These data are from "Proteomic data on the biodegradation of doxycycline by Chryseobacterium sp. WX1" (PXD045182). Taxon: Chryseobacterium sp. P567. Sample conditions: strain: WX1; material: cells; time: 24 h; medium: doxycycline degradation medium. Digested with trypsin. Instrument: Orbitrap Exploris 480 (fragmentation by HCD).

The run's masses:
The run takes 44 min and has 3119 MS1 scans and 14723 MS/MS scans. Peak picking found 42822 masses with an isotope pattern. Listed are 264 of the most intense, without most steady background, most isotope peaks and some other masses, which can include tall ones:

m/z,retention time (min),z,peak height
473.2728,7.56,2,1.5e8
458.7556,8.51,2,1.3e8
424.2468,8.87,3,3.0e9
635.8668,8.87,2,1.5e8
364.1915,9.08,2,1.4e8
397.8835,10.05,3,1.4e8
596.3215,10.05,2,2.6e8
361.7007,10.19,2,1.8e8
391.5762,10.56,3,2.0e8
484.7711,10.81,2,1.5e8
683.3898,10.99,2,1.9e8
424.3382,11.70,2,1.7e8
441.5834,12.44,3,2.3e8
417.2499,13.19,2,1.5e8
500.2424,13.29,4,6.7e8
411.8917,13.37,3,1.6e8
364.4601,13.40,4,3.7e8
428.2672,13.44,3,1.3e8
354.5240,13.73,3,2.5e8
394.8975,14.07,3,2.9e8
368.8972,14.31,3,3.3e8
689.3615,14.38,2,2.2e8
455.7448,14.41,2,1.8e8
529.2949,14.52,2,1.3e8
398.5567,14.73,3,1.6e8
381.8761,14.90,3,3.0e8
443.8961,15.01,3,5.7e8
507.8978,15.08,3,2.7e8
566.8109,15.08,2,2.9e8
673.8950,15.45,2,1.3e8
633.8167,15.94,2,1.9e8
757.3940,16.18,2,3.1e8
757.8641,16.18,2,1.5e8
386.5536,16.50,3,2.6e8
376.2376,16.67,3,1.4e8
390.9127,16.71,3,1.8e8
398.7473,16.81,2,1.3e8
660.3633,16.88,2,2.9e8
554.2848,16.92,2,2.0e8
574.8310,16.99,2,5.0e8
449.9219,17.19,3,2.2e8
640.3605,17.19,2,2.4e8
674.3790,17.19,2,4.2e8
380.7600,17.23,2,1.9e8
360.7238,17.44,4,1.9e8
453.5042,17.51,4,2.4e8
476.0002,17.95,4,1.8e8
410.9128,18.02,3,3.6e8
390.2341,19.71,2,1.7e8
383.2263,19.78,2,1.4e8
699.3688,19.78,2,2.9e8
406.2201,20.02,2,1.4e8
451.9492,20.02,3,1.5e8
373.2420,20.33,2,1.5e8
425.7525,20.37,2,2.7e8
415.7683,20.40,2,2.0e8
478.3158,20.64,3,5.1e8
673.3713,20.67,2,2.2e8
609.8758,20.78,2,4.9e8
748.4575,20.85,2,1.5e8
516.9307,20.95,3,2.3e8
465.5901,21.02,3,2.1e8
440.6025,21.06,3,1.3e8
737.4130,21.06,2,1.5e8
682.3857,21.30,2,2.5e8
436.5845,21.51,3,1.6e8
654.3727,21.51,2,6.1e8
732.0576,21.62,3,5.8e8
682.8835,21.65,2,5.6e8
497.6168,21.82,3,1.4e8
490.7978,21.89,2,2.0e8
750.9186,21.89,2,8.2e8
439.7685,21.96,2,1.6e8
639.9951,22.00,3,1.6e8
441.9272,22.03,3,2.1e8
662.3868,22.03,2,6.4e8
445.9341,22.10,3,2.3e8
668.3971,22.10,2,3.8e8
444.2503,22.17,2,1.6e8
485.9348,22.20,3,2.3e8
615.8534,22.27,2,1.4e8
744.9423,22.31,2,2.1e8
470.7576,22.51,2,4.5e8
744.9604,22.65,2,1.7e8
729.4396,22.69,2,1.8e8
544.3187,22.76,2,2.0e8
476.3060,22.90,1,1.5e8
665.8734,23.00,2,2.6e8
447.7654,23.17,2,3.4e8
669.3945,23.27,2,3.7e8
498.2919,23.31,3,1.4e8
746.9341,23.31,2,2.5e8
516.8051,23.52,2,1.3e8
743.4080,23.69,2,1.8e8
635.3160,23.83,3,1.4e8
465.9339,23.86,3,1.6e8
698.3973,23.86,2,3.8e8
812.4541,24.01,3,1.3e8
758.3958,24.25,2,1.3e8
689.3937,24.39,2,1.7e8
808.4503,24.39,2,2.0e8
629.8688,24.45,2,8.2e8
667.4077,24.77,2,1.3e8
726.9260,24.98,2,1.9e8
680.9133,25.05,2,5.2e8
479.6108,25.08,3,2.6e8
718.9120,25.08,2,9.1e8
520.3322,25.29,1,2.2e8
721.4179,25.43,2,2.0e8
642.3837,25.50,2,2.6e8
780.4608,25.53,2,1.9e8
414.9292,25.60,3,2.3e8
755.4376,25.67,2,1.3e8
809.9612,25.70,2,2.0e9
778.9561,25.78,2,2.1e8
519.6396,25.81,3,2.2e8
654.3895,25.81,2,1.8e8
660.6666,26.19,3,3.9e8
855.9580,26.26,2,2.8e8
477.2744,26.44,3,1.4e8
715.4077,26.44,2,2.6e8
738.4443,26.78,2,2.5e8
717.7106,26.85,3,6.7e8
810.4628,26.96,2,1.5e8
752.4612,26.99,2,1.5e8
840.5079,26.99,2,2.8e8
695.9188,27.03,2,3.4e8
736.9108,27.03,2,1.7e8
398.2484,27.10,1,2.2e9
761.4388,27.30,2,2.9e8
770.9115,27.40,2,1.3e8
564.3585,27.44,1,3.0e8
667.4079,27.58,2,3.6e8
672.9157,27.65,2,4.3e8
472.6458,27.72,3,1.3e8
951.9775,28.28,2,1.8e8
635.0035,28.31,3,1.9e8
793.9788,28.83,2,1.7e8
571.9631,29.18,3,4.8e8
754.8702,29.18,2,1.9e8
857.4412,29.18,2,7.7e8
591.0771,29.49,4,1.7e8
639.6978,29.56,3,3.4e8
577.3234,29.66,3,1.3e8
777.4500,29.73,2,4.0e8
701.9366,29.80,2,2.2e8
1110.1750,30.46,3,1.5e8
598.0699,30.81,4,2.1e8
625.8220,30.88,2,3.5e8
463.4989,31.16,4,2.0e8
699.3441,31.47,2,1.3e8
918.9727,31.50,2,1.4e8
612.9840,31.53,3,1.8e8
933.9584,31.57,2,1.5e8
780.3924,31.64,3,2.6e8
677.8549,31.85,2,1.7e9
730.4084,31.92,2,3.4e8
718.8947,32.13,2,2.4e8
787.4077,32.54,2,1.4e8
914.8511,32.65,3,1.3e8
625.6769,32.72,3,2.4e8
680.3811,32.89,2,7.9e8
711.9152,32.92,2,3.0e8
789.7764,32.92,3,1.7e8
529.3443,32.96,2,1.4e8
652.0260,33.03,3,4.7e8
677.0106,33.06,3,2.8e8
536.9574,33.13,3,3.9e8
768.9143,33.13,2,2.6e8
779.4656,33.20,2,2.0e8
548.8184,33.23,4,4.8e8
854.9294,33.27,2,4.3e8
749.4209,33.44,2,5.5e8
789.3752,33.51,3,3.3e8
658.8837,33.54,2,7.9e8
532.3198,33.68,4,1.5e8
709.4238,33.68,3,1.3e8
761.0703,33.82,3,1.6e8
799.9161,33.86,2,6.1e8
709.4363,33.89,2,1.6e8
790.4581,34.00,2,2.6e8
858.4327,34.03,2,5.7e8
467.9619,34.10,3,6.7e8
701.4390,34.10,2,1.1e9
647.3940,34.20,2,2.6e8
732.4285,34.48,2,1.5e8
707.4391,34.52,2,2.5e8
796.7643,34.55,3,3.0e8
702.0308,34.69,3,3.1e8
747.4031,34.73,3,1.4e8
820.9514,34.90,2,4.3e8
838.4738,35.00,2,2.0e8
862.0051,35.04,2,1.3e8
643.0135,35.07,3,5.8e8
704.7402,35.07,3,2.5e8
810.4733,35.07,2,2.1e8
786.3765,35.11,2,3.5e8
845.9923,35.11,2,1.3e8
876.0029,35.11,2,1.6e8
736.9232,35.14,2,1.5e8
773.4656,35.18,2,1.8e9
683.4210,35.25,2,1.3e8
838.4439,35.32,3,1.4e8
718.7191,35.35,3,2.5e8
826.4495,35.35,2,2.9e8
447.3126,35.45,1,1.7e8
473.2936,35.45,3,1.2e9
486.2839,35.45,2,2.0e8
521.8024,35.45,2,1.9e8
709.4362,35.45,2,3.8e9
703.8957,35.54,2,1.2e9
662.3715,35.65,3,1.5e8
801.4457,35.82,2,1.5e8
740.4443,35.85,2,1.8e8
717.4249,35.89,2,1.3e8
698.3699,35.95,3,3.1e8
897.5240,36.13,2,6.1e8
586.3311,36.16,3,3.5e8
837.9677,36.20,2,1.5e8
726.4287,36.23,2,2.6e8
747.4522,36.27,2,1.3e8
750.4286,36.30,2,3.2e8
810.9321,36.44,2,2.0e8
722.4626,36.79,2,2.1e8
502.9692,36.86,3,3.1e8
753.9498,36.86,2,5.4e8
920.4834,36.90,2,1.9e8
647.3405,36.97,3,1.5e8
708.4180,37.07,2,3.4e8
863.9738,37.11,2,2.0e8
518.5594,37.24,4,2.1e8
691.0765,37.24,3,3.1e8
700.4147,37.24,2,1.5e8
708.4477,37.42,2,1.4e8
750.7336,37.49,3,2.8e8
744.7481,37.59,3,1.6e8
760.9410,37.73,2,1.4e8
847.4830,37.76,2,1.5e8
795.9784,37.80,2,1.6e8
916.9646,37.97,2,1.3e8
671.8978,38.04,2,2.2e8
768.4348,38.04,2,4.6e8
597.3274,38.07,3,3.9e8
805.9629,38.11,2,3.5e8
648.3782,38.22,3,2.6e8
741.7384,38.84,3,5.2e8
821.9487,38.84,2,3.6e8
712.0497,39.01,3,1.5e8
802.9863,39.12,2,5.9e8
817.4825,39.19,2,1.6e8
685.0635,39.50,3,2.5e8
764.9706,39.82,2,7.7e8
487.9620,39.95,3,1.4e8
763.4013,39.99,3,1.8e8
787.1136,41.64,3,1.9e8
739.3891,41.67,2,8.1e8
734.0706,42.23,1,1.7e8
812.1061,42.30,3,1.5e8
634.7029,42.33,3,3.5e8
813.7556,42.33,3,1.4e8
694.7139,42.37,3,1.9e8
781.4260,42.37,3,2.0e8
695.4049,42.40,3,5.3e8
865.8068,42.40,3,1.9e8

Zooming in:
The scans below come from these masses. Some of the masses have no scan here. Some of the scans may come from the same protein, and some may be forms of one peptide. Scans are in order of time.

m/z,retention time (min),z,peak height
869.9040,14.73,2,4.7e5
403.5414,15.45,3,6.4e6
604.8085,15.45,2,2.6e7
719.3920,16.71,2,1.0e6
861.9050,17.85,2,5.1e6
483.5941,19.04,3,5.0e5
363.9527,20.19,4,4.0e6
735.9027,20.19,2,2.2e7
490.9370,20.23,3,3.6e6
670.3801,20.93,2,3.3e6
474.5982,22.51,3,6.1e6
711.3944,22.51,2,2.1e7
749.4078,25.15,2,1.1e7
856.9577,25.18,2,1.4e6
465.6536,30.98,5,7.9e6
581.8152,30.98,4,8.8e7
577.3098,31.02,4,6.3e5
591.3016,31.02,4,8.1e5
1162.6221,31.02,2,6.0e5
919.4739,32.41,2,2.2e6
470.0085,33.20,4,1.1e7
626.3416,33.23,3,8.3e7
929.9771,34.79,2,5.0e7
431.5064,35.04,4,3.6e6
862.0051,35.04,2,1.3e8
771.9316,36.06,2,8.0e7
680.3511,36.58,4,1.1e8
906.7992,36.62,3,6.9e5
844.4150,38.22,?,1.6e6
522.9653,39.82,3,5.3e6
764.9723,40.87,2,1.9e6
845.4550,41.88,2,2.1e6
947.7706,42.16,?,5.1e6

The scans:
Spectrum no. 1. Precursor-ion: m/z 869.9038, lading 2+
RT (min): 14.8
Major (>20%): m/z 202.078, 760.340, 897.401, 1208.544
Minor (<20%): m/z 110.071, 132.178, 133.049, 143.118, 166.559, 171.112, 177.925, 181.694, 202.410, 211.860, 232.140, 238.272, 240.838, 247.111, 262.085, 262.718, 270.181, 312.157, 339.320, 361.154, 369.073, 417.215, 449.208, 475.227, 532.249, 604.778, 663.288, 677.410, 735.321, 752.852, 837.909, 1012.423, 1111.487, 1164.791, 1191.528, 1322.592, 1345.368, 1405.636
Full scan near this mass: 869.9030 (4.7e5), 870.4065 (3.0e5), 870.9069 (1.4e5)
Likeliest peptide: AVVM[Oxidation]NPVDHPMGGGEGR
Posterior probability: 99%
Marked peaks: 232.140 y2, 475.227 y5, 532.249 y6, 663.288 y7, 760.340 y8, 897.401 y9, 449.208 y9(2+), 1012.423 y10, 1111.487 y11, 1208.544 y12, 604.778 y12(2+), 1322.592 y13, 735.321 y14(2+), 171.112 b2, 270.181 b3, 417.215 b4, 1191.528 y12-NH3, 1405.636 y14-CH4SO, 143.118 a2, 837.909 precursor-CH4SO(2+), 247.111 internal VM[Oxidation], 262.085 internal M[Oxidation]N, 312.157 internal PVD, 361.154 internal VM[Oxidation]N, 110.071 imm. H

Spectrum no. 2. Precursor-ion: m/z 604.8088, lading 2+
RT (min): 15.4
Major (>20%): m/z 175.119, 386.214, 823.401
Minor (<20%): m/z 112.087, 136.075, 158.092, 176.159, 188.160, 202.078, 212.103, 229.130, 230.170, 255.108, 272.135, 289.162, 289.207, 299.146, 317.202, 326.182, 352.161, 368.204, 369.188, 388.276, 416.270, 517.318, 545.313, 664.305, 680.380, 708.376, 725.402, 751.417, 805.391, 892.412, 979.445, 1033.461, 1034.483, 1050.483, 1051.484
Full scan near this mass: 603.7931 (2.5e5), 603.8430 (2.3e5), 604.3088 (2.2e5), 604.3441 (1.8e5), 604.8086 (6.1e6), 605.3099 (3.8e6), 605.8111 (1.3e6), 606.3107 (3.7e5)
Likeliest peptide: [TMT6plex]-SVEYDPNR
Posterior probability: 99%
Marked peaks: 175.119 y1, 289.162 y2, 386.214 y3, 664.305 y5, 892.412 y7, 317.202 b1, 416.270 b2, 545.313 b3, 708.376 b4, 823.401 b5, 158.092 y1-NH3, 272.135 y2-NH3, 368.204 y3-H2O, 369.188 y3-NH3, 805.391 b5-H2O, 289.207 a1, 388.276 a2, 517.318 a3, 680.380 a4, 212.103 internal PN, 112.087 imm. R-NH3, 136.075 imm. Y, 230.170 intact tag

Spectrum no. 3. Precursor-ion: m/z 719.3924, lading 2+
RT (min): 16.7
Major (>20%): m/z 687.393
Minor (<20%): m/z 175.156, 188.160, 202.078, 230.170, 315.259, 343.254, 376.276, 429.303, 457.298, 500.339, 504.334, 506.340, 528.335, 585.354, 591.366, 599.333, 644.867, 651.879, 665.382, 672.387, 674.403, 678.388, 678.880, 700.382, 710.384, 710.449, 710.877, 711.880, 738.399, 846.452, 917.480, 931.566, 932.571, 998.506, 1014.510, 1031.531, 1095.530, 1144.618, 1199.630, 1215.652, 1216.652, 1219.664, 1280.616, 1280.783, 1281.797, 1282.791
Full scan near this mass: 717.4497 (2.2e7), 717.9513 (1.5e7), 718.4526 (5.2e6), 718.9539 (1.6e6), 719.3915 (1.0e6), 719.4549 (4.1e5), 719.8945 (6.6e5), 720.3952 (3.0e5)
Likeliest peptide: [TMT6plex]-INAGDM[Oxidation]SQK[TMT6plex]
Posterior probability: 99%
Marked peaks: 376.276 y1, 504.334 y2, 591.366 y3, 738.399 y4, 1095.530 y8, 343.254 b1, 457.298 b2, 528.335 b3, 585.354 b4, 700.382 b5, 674.403 y4-CH4SO, 846.452 y6-CH4SO, 1031.531 y8-CH4SO, 998.506 b8-CH4SO, 315.259 a1, 429.303 a2, 500.339 a3, 672.387 a5, 687.393 precursor-CH4SO(2+), 710.384 precursor-H2O(2+), 710.877 precursor-NH3(2+), 230.170 intact tag

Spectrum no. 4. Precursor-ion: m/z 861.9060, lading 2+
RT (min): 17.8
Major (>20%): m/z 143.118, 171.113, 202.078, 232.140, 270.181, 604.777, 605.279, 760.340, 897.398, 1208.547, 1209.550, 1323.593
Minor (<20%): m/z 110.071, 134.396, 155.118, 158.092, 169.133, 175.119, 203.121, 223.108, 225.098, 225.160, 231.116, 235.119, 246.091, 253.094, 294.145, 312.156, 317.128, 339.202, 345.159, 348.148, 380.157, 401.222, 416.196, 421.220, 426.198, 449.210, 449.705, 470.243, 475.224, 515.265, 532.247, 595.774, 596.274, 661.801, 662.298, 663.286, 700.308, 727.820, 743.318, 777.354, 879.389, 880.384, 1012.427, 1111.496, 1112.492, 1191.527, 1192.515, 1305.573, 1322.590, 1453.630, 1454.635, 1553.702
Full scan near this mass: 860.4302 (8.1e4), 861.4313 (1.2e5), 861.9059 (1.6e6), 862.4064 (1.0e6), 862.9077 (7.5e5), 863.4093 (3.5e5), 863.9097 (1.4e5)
Compared with scan 1, this peptide measures about 16.00 Da lighter. The peaks in common include that scan's y7, y8, y9, y10, y11, y12, y12(2+) and y13. Shifted by that mass: scan 1's b4 to 401.222.
Likeliest peptide: AVVMNPVDHPMGGGEGR
Posterior probability: 99%
Marked peaks: 175.119 y1, 232.140 y2, 475.224 y5, 532.247 y6, 663.286 y7, 760.340 y8, 897.398 y9, 1012.427 y10, 1111.496 y11, 1208.547 y12, 604.777 y12(2+), 1322.590 y13, 661.801 y13(2+), 1453.630 y14, 171.113 b2, 270.181 b3, 401.222 b4, 515.265 b5, 158.092 y1-NH3, 743.318 y8-NH3, 879.389 y9-H2O, 1191.527 y12-NH3, 595.774 y12-H2O(2+), 1305.573 y13-NH3, 143.118 a2, 203.121 internal VM-CO, 225.098 internal DH-CO, 231.116 internal VM, 235.119 internal HP, 246.091 internal MN, 253.094 internal DH, 312.156 internal PVD, 345.159 internal VMN, 426.198 internal NPVD, 110.071 imm. H, 596.274 y12-H2O(2+)+i, 662.298 y13(2+)+i, 1112.492 y11+i

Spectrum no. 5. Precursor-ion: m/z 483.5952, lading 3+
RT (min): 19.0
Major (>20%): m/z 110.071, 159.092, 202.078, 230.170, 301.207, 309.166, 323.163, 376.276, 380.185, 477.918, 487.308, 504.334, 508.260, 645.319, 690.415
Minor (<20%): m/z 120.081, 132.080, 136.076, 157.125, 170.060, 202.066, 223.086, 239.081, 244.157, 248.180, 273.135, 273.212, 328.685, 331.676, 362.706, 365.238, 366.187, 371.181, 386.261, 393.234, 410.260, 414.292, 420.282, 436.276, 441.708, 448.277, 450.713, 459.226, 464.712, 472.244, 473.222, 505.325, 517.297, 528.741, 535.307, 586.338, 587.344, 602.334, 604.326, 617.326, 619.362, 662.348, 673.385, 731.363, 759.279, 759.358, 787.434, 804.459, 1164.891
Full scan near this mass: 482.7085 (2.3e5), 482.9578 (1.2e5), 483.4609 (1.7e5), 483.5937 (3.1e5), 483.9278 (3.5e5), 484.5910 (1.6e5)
Likeliest peptide: [TMT6plex]-YDHNWQK[TMT6plex]
Posterior probability: 99%
Marked peaks: 376.276 y1, 504.334 y2, 690.415 y3, 804.459 y4, 393.234 b1, 508.260 b2, 645.319 b3, 323.163 b3(2+), 759.358 b4, 380.185 b4(2+), 473.222 b5(2+), 487.308 y2-NH3, 244.157 y2-NH3(2+), 673.385 y3-NH3, 787.434 y4-NH3, 371.181 b4-H2O(2+), 464.712 b5-NH3(2+), 528.741 b6-NH3(2+), 365.238 a1, 617.326 a3, 731.363 a4, 477.918 precursor-NH3(3+), 110.071 imm. H, 136.076 imm. Y, 159.092 imm. W, 230.170 intact tag

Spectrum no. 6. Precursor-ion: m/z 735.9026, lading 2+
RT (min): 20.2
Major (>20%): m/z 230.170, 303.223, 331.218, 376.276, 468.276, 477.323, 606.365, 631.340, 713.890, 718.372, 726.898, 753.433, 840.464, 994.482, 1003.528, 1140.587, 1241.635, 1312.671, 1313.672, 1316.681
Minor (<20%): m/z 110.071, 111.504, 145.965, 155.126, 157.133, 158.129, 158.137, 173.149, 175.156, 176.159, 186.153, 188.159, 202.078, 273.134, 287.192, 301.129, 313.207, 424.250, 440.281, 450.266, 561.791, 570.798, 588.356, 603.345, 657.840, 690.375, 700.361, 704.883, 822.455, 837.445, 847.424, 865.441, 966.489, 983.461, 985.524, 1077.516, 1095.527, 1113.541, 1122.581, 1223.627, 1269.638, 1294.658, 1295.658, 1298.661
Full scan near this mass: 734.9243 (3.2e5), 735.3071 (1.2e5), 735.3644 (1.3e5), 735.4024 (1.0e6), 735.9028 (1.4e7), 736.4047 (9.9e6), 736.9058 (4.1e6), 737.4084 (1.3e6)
Likeliest peptide: [TMT6plex]-THYSFETK[TMT6plex]
Posterior probability: 99%
Marked peaks: 376.276 y1, 477.323 y2, 606.365 y3, 753.433 y4, 840.464 y5, 1003.528 y6, 1140.587 y7, 570.798 y7(2+), 331.218 b1, 468.276 b2, 631.340 b3, 718.372 b4, 865.441 b5, 994.482 b6, 1095.527 b7, 588.356 y3-H2O, 822.455 y5-H2O, 985.524 y6-H2O, 1122.581 y7-H2O, 561.791 y7-H2O(2+), 450.266 b2-H2O, 700.361 b4-H2O, 847.424 b5-H2O, 1077.516 b7-H2O, 303.223 a1, 440.281 a2, 603.345 a3, 690.375 a4, 837.445 a5, 966.489 a6, 726.898 precursor-H2O(2+), 273.134 internal HY-CO, 301.129 internal HY, 110.071 imm. H, 230.170 intact tag

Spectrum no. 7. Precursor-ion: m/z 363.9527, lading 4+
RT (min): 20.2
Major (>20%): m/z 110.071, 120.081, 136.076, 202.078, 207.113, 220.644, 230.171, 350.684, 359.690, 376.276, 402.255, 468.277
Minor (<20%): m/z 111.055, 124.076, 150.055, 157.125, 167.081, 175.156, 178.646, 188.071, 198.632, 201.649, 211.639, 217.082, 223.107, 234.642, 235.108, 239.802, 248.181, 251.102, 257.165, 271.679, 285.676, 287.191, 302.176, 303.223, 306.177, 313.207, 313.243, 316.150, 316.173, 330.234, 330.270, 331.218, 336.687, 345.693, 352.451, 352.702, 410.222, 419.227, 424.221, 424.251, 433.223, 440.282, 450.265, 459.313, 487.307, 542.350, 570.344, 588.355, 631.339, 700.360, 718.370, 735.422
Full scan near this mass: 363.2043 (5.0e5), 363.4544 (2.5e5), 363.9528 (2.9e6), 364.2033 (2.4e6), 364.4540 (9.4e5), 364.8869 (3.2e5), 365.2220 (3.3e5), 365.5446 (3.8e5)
Relative to scan 6, this peptide measures about 18.01 Da lighter. Shared peaks include scan 6's b1, b2, b3, b4 and y1. Shifted by that mass: that scan's y2 to 459.313, y3 to 588.355, y4 to 735.422.
Likeliest peptide: [TMT6plex]-THYSFET[Dehydrated]K[TMT6plex]
Posterior probability: 85%
Next best: something else (15%)
Marked peaks: 376.276 y1, 459.313 y2, 588.355 y3, 735.422 y4, 331.218 b1, 468.277 b2, 234.642 b2(2+), 631.339 b3, 316.173 b3(2+), 718.370 b4, 359.690 b4(2+), 433.223 b5(2+), 570.344 y3-H2O, 285.676 y3-H2O(2+), 450.265 b2-H2O, 700.360 b4-H2O, 350.684 b4-H2O(2+), 424.221 b5-H2O(2+), 303.223 a1, 440.282 a2, 207.113 internal SF-CO, 223.107 internal YS-CO, 235.108 internal SF, 251.102 internal YS, 110.071 imm. H, 120.081 imm. F, 136.076 imm. Y, 230.171 intact tag

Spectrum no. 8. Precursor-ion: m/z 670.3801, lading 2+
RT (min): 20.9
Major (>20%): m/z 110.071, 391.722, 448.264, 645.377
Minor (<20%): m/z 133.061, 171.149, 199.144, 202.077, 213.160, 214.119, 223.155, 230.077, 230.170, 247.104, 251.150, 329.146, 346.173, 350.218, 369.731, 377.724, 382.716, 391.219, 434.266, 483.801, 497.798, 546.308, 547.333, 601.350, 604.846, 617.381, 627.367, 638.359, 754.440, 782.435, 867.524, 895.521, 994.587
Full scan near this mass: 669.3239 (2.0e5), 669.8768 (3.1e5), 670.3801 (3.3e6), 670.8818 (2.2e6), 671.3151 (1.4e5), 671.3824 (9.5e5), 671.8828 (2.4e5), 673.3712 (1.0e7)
Likeliest peptide: [TMT6plex]-TGGTVHIVVNN
Posterior probability: 99%
Marked peaks: 133.061 y1, 247.104 y2, 346.173 y3, 546.308 b4, 645.377 b5, 782.435 b6, 391.722 b6(2+), 895.521 b7, 448.264 b7(2+), 994.587 b8, 497.798 b8(2+), 547.333 b9(2+), 230.077 y2-NH3, 329.146 y3-NH3, 627.367 b5-H2O, 382.716 b6-H2O(2+), 617.381 a5, 754.440 a6, 867.524 a7, 171.149 internal VV-CO, 199.144 internal VV, 213.160 internal IV, 214.119 internal VN, 223.155 internal HI-CO, 251.150 internal HI, 350.218 internal VHI, 110.071 imm. H, 230.170 intact tag

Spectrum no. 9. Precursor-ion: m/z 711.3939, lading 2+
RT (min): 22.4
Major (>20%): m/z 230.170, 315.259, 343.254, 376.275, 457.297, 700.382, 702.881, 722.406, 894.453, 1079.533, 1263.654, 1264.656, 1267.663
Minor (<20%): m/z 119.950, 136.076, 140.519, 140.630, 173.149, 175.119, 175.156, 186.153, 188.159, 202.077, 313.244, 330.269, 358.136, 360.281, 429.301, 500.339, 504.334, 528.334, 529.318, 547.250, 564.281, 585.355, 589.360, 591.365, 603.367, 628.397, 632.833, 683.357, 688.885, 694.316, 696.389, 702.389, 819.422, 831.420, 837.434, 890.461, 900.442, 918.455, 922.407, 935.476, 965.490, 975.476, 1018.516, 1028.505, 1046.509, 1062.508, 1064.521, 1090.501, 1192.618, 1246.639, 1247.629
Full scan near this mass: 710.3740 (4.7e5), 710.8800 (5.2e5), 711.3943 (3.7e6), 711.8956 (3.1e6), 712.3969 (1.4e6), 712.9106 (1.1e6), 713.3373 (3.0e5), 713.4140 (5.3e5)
Against scan 3, this peptide measures about 16.00 Da lighter. Shared peaks include that scan's b1, b2, b3, b4, b5, y1, y2 and y3. Shifted by that mass: scan 3's y4 to 722.406, y8 to 1079.533.
Likeliest peptide: [TMT6plex]-INAGDMSQK[TMT6plex]
Posterior probability: 99%
Marked peaks: 376.275 y1, 504.334 y2, 591.365 y3, 722.406 y4, 837.434 y5, 894.453 y6, 965.490 y7, 1079.533 y8, 343.254 b1, 457.297 b2, 528.334 b3, 585.355 b4, 700.382 b5, 831.420 b6, 918.455 b7, 1046.509 b8, 819.422 y5-H2O, 1062.508 y8-NH3, 683.357 b5-NH3, 900.442 b7-H2O, 1028.505 b8-H2O, 315.259 a1, 429.301 a2, 500.339 a3, 890.461 a7, 1018.516 a8, 702.389 precursor-H2O(2+), 702.881 precursor-NH3(2+), 358.136 internal NAGD, 230.170 intact tag

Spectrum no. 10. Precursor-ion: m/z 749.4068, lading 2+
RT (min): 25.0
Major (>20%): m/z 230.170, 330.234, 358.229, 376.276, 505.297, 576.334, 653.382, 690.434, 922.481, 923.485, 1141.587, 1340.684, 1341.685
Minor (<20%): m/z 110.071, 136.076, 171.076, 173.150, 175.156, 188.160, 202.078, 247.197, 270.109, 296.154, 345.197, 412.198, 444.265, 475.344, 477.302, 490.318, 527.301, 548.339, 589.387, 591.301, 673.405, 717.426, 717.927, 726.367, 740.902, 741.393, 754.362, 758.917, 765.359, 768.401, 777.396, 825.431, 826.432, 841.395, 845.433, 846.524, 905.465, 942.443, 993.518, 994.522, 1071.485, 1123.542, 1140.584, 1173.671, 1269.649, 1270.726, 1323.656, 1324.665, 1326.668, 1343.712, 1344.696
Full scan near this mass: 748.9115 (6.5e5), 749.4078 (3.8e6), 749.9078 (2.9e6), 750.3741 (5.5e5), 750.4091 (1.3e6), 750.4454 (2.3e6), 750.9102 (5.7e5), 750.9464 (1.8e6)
Likeliest peptide: [TMT6plex]-QFAPGDYNK[TMT6plex]
Posterior probability: 99%
Marked peaks: 376.276 y1, 490.318 y2, 653.382 y3, 768.401 y4, 825.431 y5, 922.481 y6, 993.518 y7, 1140.584 y8, 358.229 b1, 505.297 b2, 576.334 b3, 845.433 b6, 905.465 y6-NH3, 330.234 a1, 477.302 a2, 548.339 a3, 740.902 precursor-NH3(2+), 270.109 internal PGD, 136.076 imm. Y, 230.170 intact tag

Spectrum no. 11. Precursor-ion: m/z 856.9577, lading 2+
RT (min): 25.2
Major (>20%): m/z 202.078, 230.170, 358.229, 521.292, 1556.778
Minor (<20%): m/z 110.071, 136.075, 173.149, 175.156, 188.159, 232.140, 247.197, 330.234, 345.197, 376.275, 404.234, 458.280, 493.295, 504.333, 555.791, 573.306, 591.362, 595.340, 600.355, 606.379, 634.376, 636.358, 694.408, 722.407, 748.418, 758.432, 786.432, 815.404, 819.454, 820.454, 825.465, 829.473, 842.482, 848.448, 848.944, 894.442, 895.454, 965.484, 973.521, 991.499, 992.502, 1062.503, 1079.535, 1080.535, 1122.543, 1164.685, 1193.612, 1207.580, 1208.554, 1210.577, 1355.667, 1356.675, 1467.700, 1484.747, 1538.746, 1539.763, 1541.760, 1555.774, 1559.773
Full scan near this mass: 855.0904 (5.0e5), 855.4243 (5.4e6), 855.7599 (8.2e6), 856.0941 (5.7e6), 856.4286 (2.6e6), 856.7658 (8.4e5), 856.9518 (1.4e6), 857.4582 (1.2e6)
Relative to scan 9, the neutral mass is about 291.13 Da heavier. Recurring here: that scan's y1, y2, y3, y4, y6, y7 and y8. Moved by the same mass: scan 9's b1 to 634.376 (b3 here), b2 to 748.418 (b4 here), b3 to 819.454 (b5 here), b5 to 991.499 (b7 here), b6 to 1122.543 (b8 here).
Likeliest peptide: [TMT6plex]-QYINAGDMSQK[TMT6plex]
Posterior probability: 99%
Marked peaks: 376.275 y1, 504.333 y2, 591.362 y3, 722.407 y4, 894.442 y6, 965.484 y7, 1079.535 y8, 1355.667 y10, 358.229 b1, 521.292 b2, 634.376 b3, 748.418 b4, 819.454 b5, 991.499 b7, 1122.543 b8, 1062.503 y8-NH3, 330.234 a1, 493.295 a2, 606.379 a3, 848.448 precursor-NH3(2+), 136.075 imm. Y, 230.170 intact tag, 992.502 b7+i, 1080.535 y8+i

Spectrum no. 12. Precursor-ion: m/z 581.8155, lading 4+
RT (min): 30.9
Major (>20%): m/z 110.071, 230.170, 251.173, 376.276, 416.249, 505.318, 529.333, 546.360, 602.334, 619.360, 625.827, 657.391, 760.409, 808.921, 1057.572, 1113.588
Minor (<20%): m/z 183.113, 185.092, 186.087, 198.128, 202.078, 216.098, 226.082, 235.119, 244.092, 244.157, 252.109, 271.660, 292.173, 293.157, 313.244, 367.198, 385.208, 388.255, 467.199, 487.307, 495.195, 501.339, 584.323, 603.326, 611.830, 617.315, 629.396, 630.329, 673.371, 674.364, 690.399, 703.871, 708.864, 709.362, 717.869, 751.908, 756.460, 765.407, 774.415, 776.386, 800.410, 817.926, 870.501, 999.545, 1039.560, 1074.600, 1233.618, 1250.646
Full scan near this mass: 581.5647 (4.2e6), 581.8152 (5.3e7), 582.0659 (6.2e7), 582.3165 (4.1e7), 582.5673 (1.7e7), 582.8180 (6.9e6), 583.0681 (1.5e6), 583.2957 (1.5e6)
Likeliest peptide: [TMT6plex]-WLQVNENHPSLSANEK[TMT6plex]
Posterior probability: 99%
Marked peaks: 376.276 y1, 505.318 y2, 619.360 y3, 690.399 y4, 1074.600 y8, 416.249 b1, 529.333 b2, 657.391 b3, 756.460 b4, 870.501 b5, 999.545 b6, 1113.588 b7, 1250.646 b8, 625.827 b8(2+), 717.869 b10(2+), 774.415 b11(2+), 817.926 b12(2+), 487.307 y2-H2O, 244.157 y2-H2O(2+), 602.334 y3-NH3, 673.371 y4-NH3, 760.409 y5-NH3, 1057.572 y8-NH3, 776.386 y12-NH3(2+), 1233.618 b8-NH3, 617.315 b8-NH3(2+), 708.864 b10-H2O(2+), 709.362 b10-NH3(2+), 765.407 b11-H2O(2+), 808.921 b12-H2O(2+), 388.255 a1, 501.339 a2, 629.396 a3, 185.092 internal PS, 186.087 internal AN, 216.098 internal NE-CO, 226.082 internal NE-H2O, 235.119 internal HP, 244.092 internal NE, 252.109 internal NH, 385.208 internal PSLS, 495.195 internal NENH, 110.071 imm. H, 230.170 intact tag

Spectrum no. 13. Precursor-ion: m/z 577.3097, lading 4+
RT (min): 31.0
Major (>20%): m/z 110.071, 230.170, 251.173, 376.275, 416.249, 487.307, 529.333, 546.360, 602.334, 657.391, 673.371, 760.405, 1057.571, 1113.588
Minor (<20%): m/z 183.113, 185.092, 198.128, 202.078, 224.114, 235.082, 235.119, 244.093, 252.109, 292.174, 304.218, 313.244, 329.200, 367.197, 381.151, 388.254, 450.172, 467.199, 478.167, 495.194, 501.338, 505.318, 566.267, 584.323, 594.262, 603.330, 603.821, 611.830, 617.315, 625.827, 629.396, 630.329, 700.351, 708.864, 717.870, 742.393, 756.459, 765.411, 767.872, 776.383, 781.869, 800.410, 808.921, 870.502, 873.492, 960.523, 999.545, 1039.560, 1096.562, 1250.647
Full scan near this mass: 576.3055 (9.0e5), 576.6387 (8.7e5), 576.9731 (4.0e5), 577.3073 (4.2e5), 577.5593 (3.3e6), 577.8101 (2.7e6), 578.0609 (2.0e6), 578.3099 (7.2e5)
Against scan 12, the neutral mass is about 18.02 Da lighter. The peaks in common include that scan's b4, b5, b6, b7, b8, b8(2+), y1 and y2. Moved by the same mass, divided by the ion's charge: scan 12's b10(2+) to 708.864, b11(2+) to 765.411, b12(2+) to 808.921.
Likeliest peptide: [TMT6plex]-WLQVNENHPS[Dehydrated]LSANEK[TMT6plex]
Posterior probability: 55%
Next best: [TMT6plex]-WLQVNENHPSLS[Dehydrated]ANEK[TMT6plex] (30%); something else (15%)
Same sequence; the site is what is uncertain.
Marked peaks, assuming the first: 376.275 y1, 505.318 y2, 416.249 b1, 529.333 b2, 657.391 b3, 756.459 b4, 870.502 b5, 999.545 b6, 1113.588 b7, 1250.647 b8, 625.827 b8(2+), 708.864 b10(2+), 765.411 b11(2+), 808.921 b12(2+), 487.307 y2-H2O, 602.334 y3-NH3, 673.371 y4-NH3, 760.405 y5-NH3, 873.492 y6-NH3, 1039.560 y8-NH3, 1096.562 b7-NH3, 617.315 b8-NH3(2+), 700.351 b10-NH3(2+), 800.410 b12-NH3(2+), 388.254 a1, 501.338 a2, 629.396 a3, 183.113 internal S[Dehydrated]L, 224.114 internal NH-CO, 235.119 internal HP, 244.093 internal NE, 252.109 internal NH, 367.197 internal PS[Dehydrated]LS, 381.151 internal ENH, 495.194 internal NENH, 110.071 imm. H, 230.170 intact tag

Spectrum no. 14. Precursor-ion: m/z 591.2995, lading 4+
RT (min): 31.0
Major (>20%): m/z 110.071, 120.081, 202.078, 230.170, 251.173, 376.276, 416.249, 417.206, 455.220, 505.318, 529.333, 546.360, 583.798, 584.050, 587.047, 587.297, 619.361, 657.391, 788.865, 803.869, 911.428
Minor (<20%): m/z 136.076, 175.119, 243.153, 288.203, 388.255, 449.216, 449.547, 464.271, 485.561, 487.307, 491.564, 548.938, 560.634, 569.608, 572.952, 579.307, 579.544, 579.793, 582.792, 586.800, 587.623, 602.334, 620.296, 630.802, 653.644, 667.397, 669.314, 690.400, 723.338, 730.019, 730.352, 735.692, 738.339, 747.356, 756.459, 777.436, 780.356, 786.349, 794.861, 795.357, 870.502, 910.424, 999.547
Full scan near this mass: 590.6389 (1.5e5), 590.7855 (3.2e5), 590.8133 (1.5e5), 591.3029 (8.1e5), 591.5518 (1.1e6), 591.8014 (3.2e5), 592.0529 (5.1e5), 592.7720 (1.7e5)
Likeliest peptide: no confident match

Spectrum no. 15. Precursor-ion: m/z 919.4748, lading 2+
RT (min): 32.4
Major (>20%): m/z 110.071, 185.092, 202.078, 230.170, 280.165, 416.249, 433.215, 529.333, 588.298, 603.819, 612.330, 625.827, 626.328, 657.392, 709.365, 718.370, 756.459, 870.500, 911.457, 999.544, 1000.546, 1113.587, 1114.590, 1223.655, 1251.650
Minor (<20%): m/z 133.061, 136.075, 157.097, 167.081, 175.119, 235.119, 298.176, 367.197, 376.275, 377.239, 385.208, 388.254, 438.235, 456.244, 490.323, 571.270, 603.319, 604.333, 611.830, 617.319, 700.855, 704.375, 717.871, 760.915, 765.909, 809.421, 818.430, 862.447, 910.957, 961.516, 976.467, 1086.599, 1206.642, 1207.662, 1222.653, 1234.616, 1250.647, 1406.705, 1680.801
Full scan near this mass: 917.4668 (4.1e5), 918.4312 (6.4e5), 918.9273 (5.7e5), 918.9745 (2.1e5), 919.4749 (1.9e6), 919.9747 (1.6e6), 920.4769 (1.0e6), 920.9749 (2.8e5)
Compared with scan 12, the neutral mass is about 486.30 Da lighter. Shared peaks include scan 12's b3, b4, b5, b6, b7, b8, b8(2+) and b10(2+). Moved by the same mass: that scan's y3 to 133.061 (y1 here), y8 to 588.298 (y6 here).
Likeliest peptide: [TMT6plex]-WLQVNENHPSLSAN
Posterior probability: 99%
Marked peaks: 133.061 y1, 588.298 y6, 416.249 b1, 529.333 b2, 657.392 b3, 756.459 b4, 870.500 b5, 999.544 b6, 1113.587 b7, 1250.647 b8, 625.827 b8(2+), 717.871 b10(2+), 571.270 y6-NH3, 617.319 b8-NH3(2+), 809.421 b12-NH3(2+), 388.254 a1, 1222.653 a8, 910.957 precursor-NH3(2+), 157.097 internal PS-CO, 167.081 internal PS-H2O, 185.092 internal PS, 235.119 internal HP, 280.165 internal PSL-H2O, 298.176 internal PSL, 385.208 internal PSLS, 456.244 internal PSLSA, 110.071 imm. H, 230.170 intact tag, 911.457 precursor-NH3(2+)+i, 1000.546 b6+i, 1114.590 b7+i, 1251.650 b8+i

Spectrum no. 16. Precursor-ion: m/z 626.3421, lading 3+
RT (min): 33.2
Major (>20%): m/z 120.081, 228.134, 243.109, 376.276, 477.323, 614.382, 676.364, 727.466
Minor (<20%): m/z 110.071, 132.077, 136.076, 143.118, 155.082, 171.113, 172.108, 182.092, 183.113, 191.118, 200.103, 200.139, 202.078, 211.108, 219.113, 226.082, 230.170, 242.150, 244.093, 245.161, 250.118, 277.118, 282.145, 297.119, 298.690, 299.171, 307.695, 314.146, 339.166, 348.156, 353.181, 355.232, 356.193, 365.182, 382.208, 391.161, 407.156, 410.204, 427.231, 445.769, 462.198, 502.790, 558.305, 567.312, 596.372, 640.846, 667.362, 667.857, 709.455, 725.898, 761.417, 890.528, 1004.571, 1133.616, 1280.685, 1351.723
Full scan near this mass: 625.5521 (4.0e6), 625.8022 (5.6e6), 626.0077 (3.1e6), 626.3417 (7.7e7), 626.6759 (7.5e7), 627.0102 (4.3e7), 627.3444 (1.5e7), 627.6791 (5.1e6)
Likeliest peptide: LNQAVAFENYLHTK[TMT6plex]
Posterior probability: 99%
Marked peaks: 376.276 y1, 477.323 y2, 614.382 y3, 307.695 y3(2+), 727.466 y4, 890.528 y5, 445.769 y5(2+), 1004.571 y6, 502.790 y6(2+), 1133.616 y7, 567.312 y7(2+), 1280.685 y8, 640.846 y8(2+), 1351.723 y9, 676.364 y9(2+), 725.898 y10(2+), 761.417 y11(2+), 228.134 b2, 356.193 b3, 427.231 b4, 596.372 y3-H2O, 298.690 y3-H2O(2+), 709.455 y4-H2O, 355.232 y4-H2O(2+), 558.305 y7-H2O(2+), 667.362 y9-H2O(2+), 667.857 y9-NH3(2+), 211.108 b2-NH3, 339.166 b3-NH3, 410.204 b4-NH3, 200.139 a2, 143.118 internal AV-CO, 171.113 internal AV, 172.108 internal QA-CO, 191.118 internal AF-CO, 200.103 internal QA, 219.113 internal AF, 226.082 internal EN-H2O, 242.150 internal AVA, 243.109 internal NQ, 244.093 internal EN, 277.118 internal FE, 299.171 internal QAV, 314.146 internal NQA, 348.156 internal AFE, 391.161 internal FEN, 407.156 internal ENY, 462.198 internal AFEN, 110.071 imm. H, 120.081 imm. F, 136.076 imm. Y, 230.170 intact tag

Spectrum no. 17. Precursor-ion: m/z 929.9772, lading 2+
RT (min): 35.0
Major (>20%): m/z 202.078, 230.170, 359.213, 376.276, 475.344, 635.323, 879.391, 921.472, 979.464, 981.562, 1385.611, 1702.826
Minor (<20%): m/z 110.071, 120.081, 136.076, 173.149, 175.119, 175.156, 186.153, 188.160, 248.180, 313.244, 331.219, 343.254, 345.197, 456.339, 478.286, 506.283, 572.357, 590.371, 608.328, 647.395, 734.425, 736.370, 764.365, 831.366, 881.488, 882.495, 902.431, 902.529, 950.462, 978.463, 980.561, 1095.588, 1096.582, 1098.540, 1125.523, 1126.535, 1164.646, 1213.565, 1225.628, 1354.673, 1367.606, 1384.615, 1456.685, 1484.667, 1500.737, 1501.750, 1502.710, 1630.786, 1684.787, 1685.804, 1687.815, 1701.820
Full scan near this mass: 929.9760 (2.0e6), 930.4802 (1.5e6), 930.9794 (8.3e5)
Likeliest peptide: [TMT6plex]-EFEEDVFSGDVK[TMT6plex]
Posterior probability: 99%
Marked peaks: 376.276 y1, 475.344 y2, 590.371 y3, 647.395 y4, 734.425 y5, 881.488 y6, 980.561 y7, 1095.588 y8, 1500.737 y11, 359.213 b1, 506.283 b2, 635.323 b3, 764.365 b4, 879.391 b5, 978.463 b6, 1125.523 b7, 1384.615 b10, 572.357 y3-H2O, 331.219 a1, 478.286 a2, 736.370 a4, 950.462 a6, 921.472 precursor-NH3(2+), 120.081 imm. F, 230.170 intact tag

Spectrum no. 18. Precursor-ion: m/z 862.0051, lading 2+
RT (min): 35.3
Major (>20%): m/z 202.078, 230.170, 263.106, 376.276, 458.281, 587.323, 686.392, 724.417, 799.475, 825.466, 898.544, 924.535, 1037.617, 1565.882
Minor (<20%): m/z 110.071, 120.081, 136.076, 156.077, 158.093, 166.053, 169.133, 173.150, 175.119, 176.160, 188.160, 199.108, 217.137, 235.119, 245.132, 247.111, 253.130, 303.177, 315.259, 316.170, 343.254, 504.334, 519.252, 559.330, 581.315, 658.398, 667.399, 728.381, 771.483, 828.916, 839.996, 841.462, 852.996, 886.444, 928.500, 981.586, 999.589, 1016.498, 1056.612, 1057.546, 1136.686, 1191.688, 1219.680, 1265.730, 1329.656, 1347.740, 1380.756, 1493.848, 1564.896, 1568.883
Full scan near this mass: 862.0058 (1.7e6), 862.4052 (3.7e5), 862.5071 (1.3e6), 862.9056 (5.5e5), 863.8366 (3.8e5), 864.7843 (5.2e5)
Likeliest peptide: [TMT6plex]-IDEVIVTGYQK[TMT6plex]
Posterior probability: 99%
Marked peaks: 376.276 y1, 504.334 y2, 667.399 y3, 724.417 y4, 825.466 y5, 924.535 y6, 1037.617 y7, 1136.686 y8, 1265.730 y9, 1380.756 y10, 343.254 b1, 458.281 b2, 587.323 b3, 686.392 b4, 799.475 b5, 898.544 b6, 999.589 b7, 1056.612 b8, 1219.680 b9, 1347.740 b10, 981.586 b7-H2O, 315.259 a1, 559.330 a3, 658.398 a4, 771.483 a5, 1191.688 a9, 852.996 precursor-H2O(2+), 136.076 imm. Y, 230.170 intact tag

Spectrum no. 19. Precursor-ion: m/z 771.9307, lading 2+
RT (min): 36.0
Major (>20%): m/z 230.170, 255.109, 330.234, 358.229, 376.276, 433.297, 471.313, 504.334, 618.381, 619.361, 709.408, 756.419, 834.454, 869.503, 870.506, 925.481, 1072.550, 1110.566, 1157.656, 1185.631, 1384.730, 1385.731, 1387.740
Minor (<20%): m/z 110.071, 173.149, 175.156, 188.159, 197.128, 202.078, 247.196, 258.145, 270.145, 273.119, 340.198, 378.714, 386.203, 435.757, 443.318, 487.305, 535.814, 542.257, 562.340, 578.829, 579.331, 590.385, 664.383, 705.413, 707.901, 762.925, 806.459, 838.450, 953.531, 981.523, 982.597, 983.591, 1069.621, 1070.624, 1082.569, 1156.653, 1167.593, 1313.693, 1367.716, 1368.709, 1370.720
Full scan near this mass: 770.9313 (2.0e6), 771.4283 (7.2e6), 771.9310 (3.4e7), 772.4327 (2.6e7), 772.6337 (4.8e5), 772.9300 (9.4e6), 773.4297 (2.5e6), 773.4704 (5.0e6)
Likeliest peptide: [TMT6plex]-QIFSEFEGK[TMT6plex]
Posterior probability: 99%
Marked peaks: 376.276 y1, 433.297 y2, 562.340 y3, 709.408 y4, 838.450 y5, 925.481 y6, 1072.550 y7, 1185.631 y8, 358.229 b1, 471.313 b2, 618.381 b3, 705.413 b4, 834.454 b5, 981.523 b6, 1110.566 b7, 1167.593 b8, 330.234 a1, 443.318 a2, 590.385 a3, 806.459 a5, 953.531 a6, 1082.569 a7, 762.925 precursor-H2O(2+), 230.170 intact tag

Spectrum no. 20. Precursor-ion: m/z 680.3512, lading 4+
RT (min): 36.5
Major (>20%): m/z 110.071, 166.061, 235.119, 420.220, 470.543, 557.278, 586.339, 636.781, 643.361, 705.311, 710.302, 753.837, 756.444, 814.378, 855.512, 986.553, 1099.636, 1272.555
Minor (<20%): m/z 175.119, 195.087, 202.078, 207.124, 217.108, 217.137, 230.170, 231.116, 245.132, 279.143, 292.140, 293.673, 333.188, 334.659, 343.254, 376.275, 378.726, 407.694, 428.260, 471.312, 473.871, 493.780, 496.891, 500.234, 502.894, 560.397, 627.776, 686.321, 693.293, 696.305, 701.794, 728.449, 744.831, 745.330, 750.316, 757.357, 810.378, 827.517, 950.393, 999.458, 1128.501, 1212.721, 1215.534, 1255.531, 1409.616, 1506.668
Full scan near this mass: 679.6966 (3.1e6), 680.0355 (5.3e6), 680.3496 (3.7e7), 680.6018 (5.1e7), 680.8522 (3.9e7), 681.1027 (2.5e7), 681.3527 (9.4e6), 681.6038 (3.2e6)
Likeliest peptide: [TMT6plex]-IQDGLVMLLPHGSEGQGAEHSSAR
Posterior probability: 99%
Marked peaks: 175.119 y1, 333.188 y3, 420.220 y4, 557.278 y5, 279.143 y5(2+), 686.321 y6, 757.357 y7, 814.378 y8, 407.694 y8(2+), 999.458 y10, 500.234 y10(2+), 1128.501 y11, 1215.534 y12, 1272.555 y13, 636.781 y13(2+), 1409.616 y14, 705.311 y14(2+), 470.543 y14(3+), 1506.668 y15, 753.837 y15(2+), 502.894 y15(3+), 810.378 y16(2+), 343.254 b1, 471.312 b2, 586.339 b3, 643.361 b4, 756.444 b5, 855.512 b6, 986.553 b7, 1099.636 b8, 1212.721 b9, 334.659 y6-H2O(2+), 1255.531 y13-NH3, 627.776 y13-H2O(2+), 696.305 y14-H2O(2+), 744.831 y15-H2O(2+), 745.330 y15-NH3(2+), 728.449 a5, 827.517 a6, 195.087 internal HG, 207.124 internal PH-CO, 217.137 internal ML-CO, 231.116 internal VM, 235.119 internal PH, 245.132 internal ML, 292.140 internal PHG, 110.071 imm. H, 230.170 intact tag

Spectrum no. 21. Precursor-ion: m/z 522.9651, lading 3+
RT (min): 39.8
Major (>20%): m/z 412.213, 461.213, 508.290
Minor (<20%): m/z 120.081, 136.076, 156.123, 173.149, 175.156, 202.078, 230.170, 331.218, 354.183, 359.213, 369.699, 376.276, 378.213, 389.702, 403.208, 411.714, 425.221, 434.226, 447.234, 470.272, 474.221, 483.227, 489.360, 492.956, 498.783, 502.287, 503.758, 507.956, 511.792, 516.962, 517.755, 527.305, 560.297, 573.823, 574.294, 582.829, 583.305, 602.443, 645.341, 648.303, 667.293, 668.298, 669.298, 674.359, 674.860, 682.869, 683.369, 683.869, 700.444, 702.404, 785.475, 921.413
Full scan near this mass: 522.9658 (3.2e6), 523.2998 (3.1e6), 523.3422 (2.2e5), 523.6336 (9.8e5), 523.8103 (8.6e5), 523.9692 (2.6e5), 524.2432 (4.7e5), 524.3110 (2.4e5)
Likeliest peptide: [TMT6plex]-EPATLADLIK[TMT6plex] + a calcium ion in place of two protons (+37.947 Da) (site open)
Posterior probability: 90%
Marked peaks: 376.276 y1, 489.360 y2, 602.443 y3, 378.213 y4(2+), 470.272 y6(2+), 359.213 b1, 527.305 b3, 369.699 y4-NH3(2+), 511.792 y7-H2O(2+), 331.218 a1, 516.962 precursor-H2O(3+), 230.170 intact tag

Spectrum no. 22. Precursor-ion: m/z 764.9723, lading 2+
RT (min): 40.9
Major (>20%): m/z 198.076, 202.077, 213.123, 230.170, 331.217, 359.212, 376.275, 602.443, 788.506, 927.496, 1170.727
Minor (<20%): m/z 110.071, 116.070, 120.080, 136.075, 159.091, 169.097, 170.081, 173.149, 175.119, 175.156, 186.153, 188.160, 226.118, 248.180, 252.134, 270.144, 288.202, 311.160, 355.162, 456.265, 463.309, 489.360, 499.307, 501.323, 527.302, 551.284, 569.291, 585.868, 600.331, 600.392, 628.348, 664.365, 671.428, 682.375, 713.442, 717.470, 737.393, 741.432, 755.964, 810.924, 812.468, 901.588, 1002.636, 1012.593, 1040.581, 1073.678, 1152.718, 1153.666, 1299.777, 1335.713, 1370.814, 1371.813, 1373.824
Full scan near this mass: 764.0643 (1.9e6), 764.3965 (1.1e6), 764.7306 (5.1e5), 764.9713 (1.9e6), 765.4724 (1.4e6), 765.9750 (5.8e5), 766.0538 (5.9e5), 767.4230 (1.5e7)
Compared with scan 21, the neutral mass is about 37.94 Da lighter. The peaks in common include scan 21's b1, b3, y1, y2 and y3.
Likeliest peptide: [TMT6plex]-EPATLADLIK[TMT6plex]
Posterior probability: 99%
Marked peaks: 376.275 y1, 489.360 y2, 602.443 y3, 717.470 y4, 788.506 y5, 901.588 y6, 1002.636 y7, 1073.678 y8, 1170.727 y9, 585.868 y9(2+), 359.212 b1, 456.265 b2, 527.302 b3, 628.348 b4, 741.432 b5, 812.468 b6, 927.496 b7, 1040.581 b8, 1153.666 b9, 1152.718 y9-H2O, 331.217 a1, 499.307 a3, 713.442 a5, 755.964 precursor-H2O(2+), 169.097 internal PA, 252.134 internal PAT-H2O, 270.144 internal PAT, 569.291 internal PATLAD, 230.170 intact tag

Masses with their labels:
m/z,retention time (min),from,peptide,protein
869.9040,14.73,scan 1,AVVM[Oxidation]NPVDHPMGGGEGR,rplB
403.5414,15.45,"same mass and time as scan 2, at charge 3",[TMT6plex]-SVEYDPNR,rplB
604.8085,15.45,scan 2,[TMT6plex]-SVEYDPNR,rplB
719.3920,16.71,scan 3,[TMT6plex]-INAGDM[Oxidation]SQK[TMT6plex],SusC/RagA family TonB-linked outer membrane protein (A0A411DJ50)
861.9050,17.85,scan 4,AVVMNPVDHPMGGGEGR,rplB
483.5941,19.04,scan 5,[TMT6plex]-YDHNWQK[TMT6plex],SusC/RagA family TonB-linked outer membrane protein (A0A411DJ50)
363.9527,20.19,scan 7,[TMT6plex]-THYSFET[Dehydrated]K[TMT6plex],SusC/RagA family TonB-linked outer membrane protein (A0A411DJ50)
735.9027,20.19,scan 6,[TMT6plex]-THYSFETK[TMT6plex],SusC/RagA family TonB-linked outer membrane protein (A0A411DJ50)
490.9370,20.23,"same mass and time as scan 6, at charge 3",[TMT6plex]-THYSFETK[TMT6plex],SusC/RagA family TonB-linked outer membrane protein (A0A411DJ50)
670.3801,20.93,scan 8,[TMT6plex]-TGGTVHIVVNN,oxoglutarate dehydrogenase (succinyl-transferring) (A0A411DKZ5)
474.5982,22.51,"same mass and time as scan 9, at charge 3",[TMT6plex]-INAGDMSQK[TMT6plex],SusC/RagA family TonB-linked outer membrane protein (A0A411DJ50)
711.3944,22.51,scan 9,[TMT6plex]-INAGDMSQK[TMT6plex],SusC/RagA family TonB-linked outer membrane protein (A0A411DJ50)
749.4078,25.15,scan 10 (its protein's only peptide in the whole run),[TMT6plex]-QFAPGDYNK[TMT6plex],Ankyrin repeat domain-containing protein (A0A411DI99) (rests on one peptide)
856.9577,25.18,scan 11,[TMT6plex]-QYINAGDMSQK[TMT6plex],SusC/RagA family TonB-linked outer membrane protein (A0A411DJ50)
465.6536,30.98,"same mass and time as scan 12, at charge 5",[TMT6plex]-WLQVNENHPSLSANEK[TMT6plex],oxoglutarate dehydrogenase (succinyl-transferring) (A0A411DKZ5)
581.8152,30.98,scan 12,[TMT6plex]-WLQVNENHPSLSANEK[TMT6plex],oxoglutarate dehydrogenase (succinyl-transferring) (A0A411DKZ5)
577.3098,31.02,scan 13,[TMT6plex]-WLQVNENHPS[Dehydrated]LSANEK[TMT6plex] (site uncertain),oxoglutarate dehydrogenase (succinyl-transferring) (A0A411DKZ5)
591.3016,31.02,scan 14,unlabelled,-
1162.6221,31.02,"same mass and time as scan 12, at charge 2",[TMT6plex]-WLQVNENHPSLSANEK[TMT6plex],oxoglutarate dehydrogenase (succinyl-transferring) (A0A411DKZ5)
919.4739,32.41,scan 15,[TMT6plex]-WLQVNENHPSLSAN,oxoglutarate dehydrogenase (succinyl-transferring) (A0A411DKZ5)
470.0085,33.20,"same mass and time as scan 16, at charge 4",LNQAVAFENYLHTK[TMT6plex],oxoglutarate dehydrogenase (succinyl-transferring) (A0A411DKZ5)
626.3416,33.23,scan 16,LNQAVAFENYLHTK[TMT6plex],oxoglutarate dehydrogenase (succinyl-transferring) (A0A411DKZ5)
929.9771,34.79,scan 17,[TMT6plex]-EFEEDVFSGDVK[TMT6plex],oxoglutarate dehydrogenase (succinyl-transferring) (A0A411DKZ5)
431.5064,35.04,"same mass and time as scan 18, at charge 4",[TMT6plex]-IDEVIVTGYQK[TMT6plex],SusC/RagA family TonB-linked outer membrane protein (A0A411DJ50)
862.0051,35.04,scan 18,[TMT6plex]-IDEVIVTGYQK[TMT6plex],SusC/RagA family TonB-linked outer membrane protein (A0A411DJ50)
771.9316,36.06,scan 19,[TMT6plex]-QIFSEFEGK[TMT6plex],oxoglutarate dehydrogenase (succinyl-transferring) (A0A411DKZ5)
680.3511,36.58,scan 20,[TMT6plex]-IQDGLVMLLPHGSEGQGAEHSSAR,oxoglutarate dehydrogenase (succinyl-transferring) (A0A411DKZ5)
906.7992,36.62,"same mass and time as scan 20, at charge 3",[TMT6plex]-IQDGLVMLLPHGSEGQGAEHSSAR,oxoglutarate dehydrogenase (succinyl-transferring) (A0A411DKZ5)
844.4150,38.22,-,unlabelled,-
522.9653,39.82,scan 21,[TMT6plex]-EPATLADLIK[TMT6plex] + a calcium ion in place of two protons (+37.947 Da) (site open),oxoglutarate dehydrogenase (succinyl-transferring) (A0A411DKZ5)
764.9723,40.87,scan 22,[TMT6plex]-EPATLADLIK[TMT6plex],oxoglutarate dehydrogenase (succinyl-transferring) (A0A411DKZ5)
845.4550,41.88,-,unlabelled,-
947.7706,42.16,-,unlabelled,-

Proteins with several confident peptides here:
- Scans 1, 2 and 4: 2 peptides of Large ribosomal subunit protein uL2 (rplB, A0A1Z3W7B8, Chryseobacterium indologenes). These scans cover residues 80-87 and 222-238 of its 273 residues.
- Scans 3, 5, 6, 7, 9, 11 and 18: 5 peptides of SusC/RagA family TonB-linked outer membrane protein (EU348_04210, A0A411DJ50, Chryseobacterium indologenes). These scans cover residues 36-46, 171-178, 224-230 and 653-663 of its 931 residues.
- Scans 8, 12, 13, 15, 16, 17, 19, 20, 21 and 22: 8 peptides of oxoglutarate dehydrogenase (succinyl-transferring) (EU348_07545, A0A411DKZ5, Chryseobacterium indologenes). These scans cover residues 145-154, 183-198, 205-218, 275-295, 379-389 and 711-734 of its 938 residues.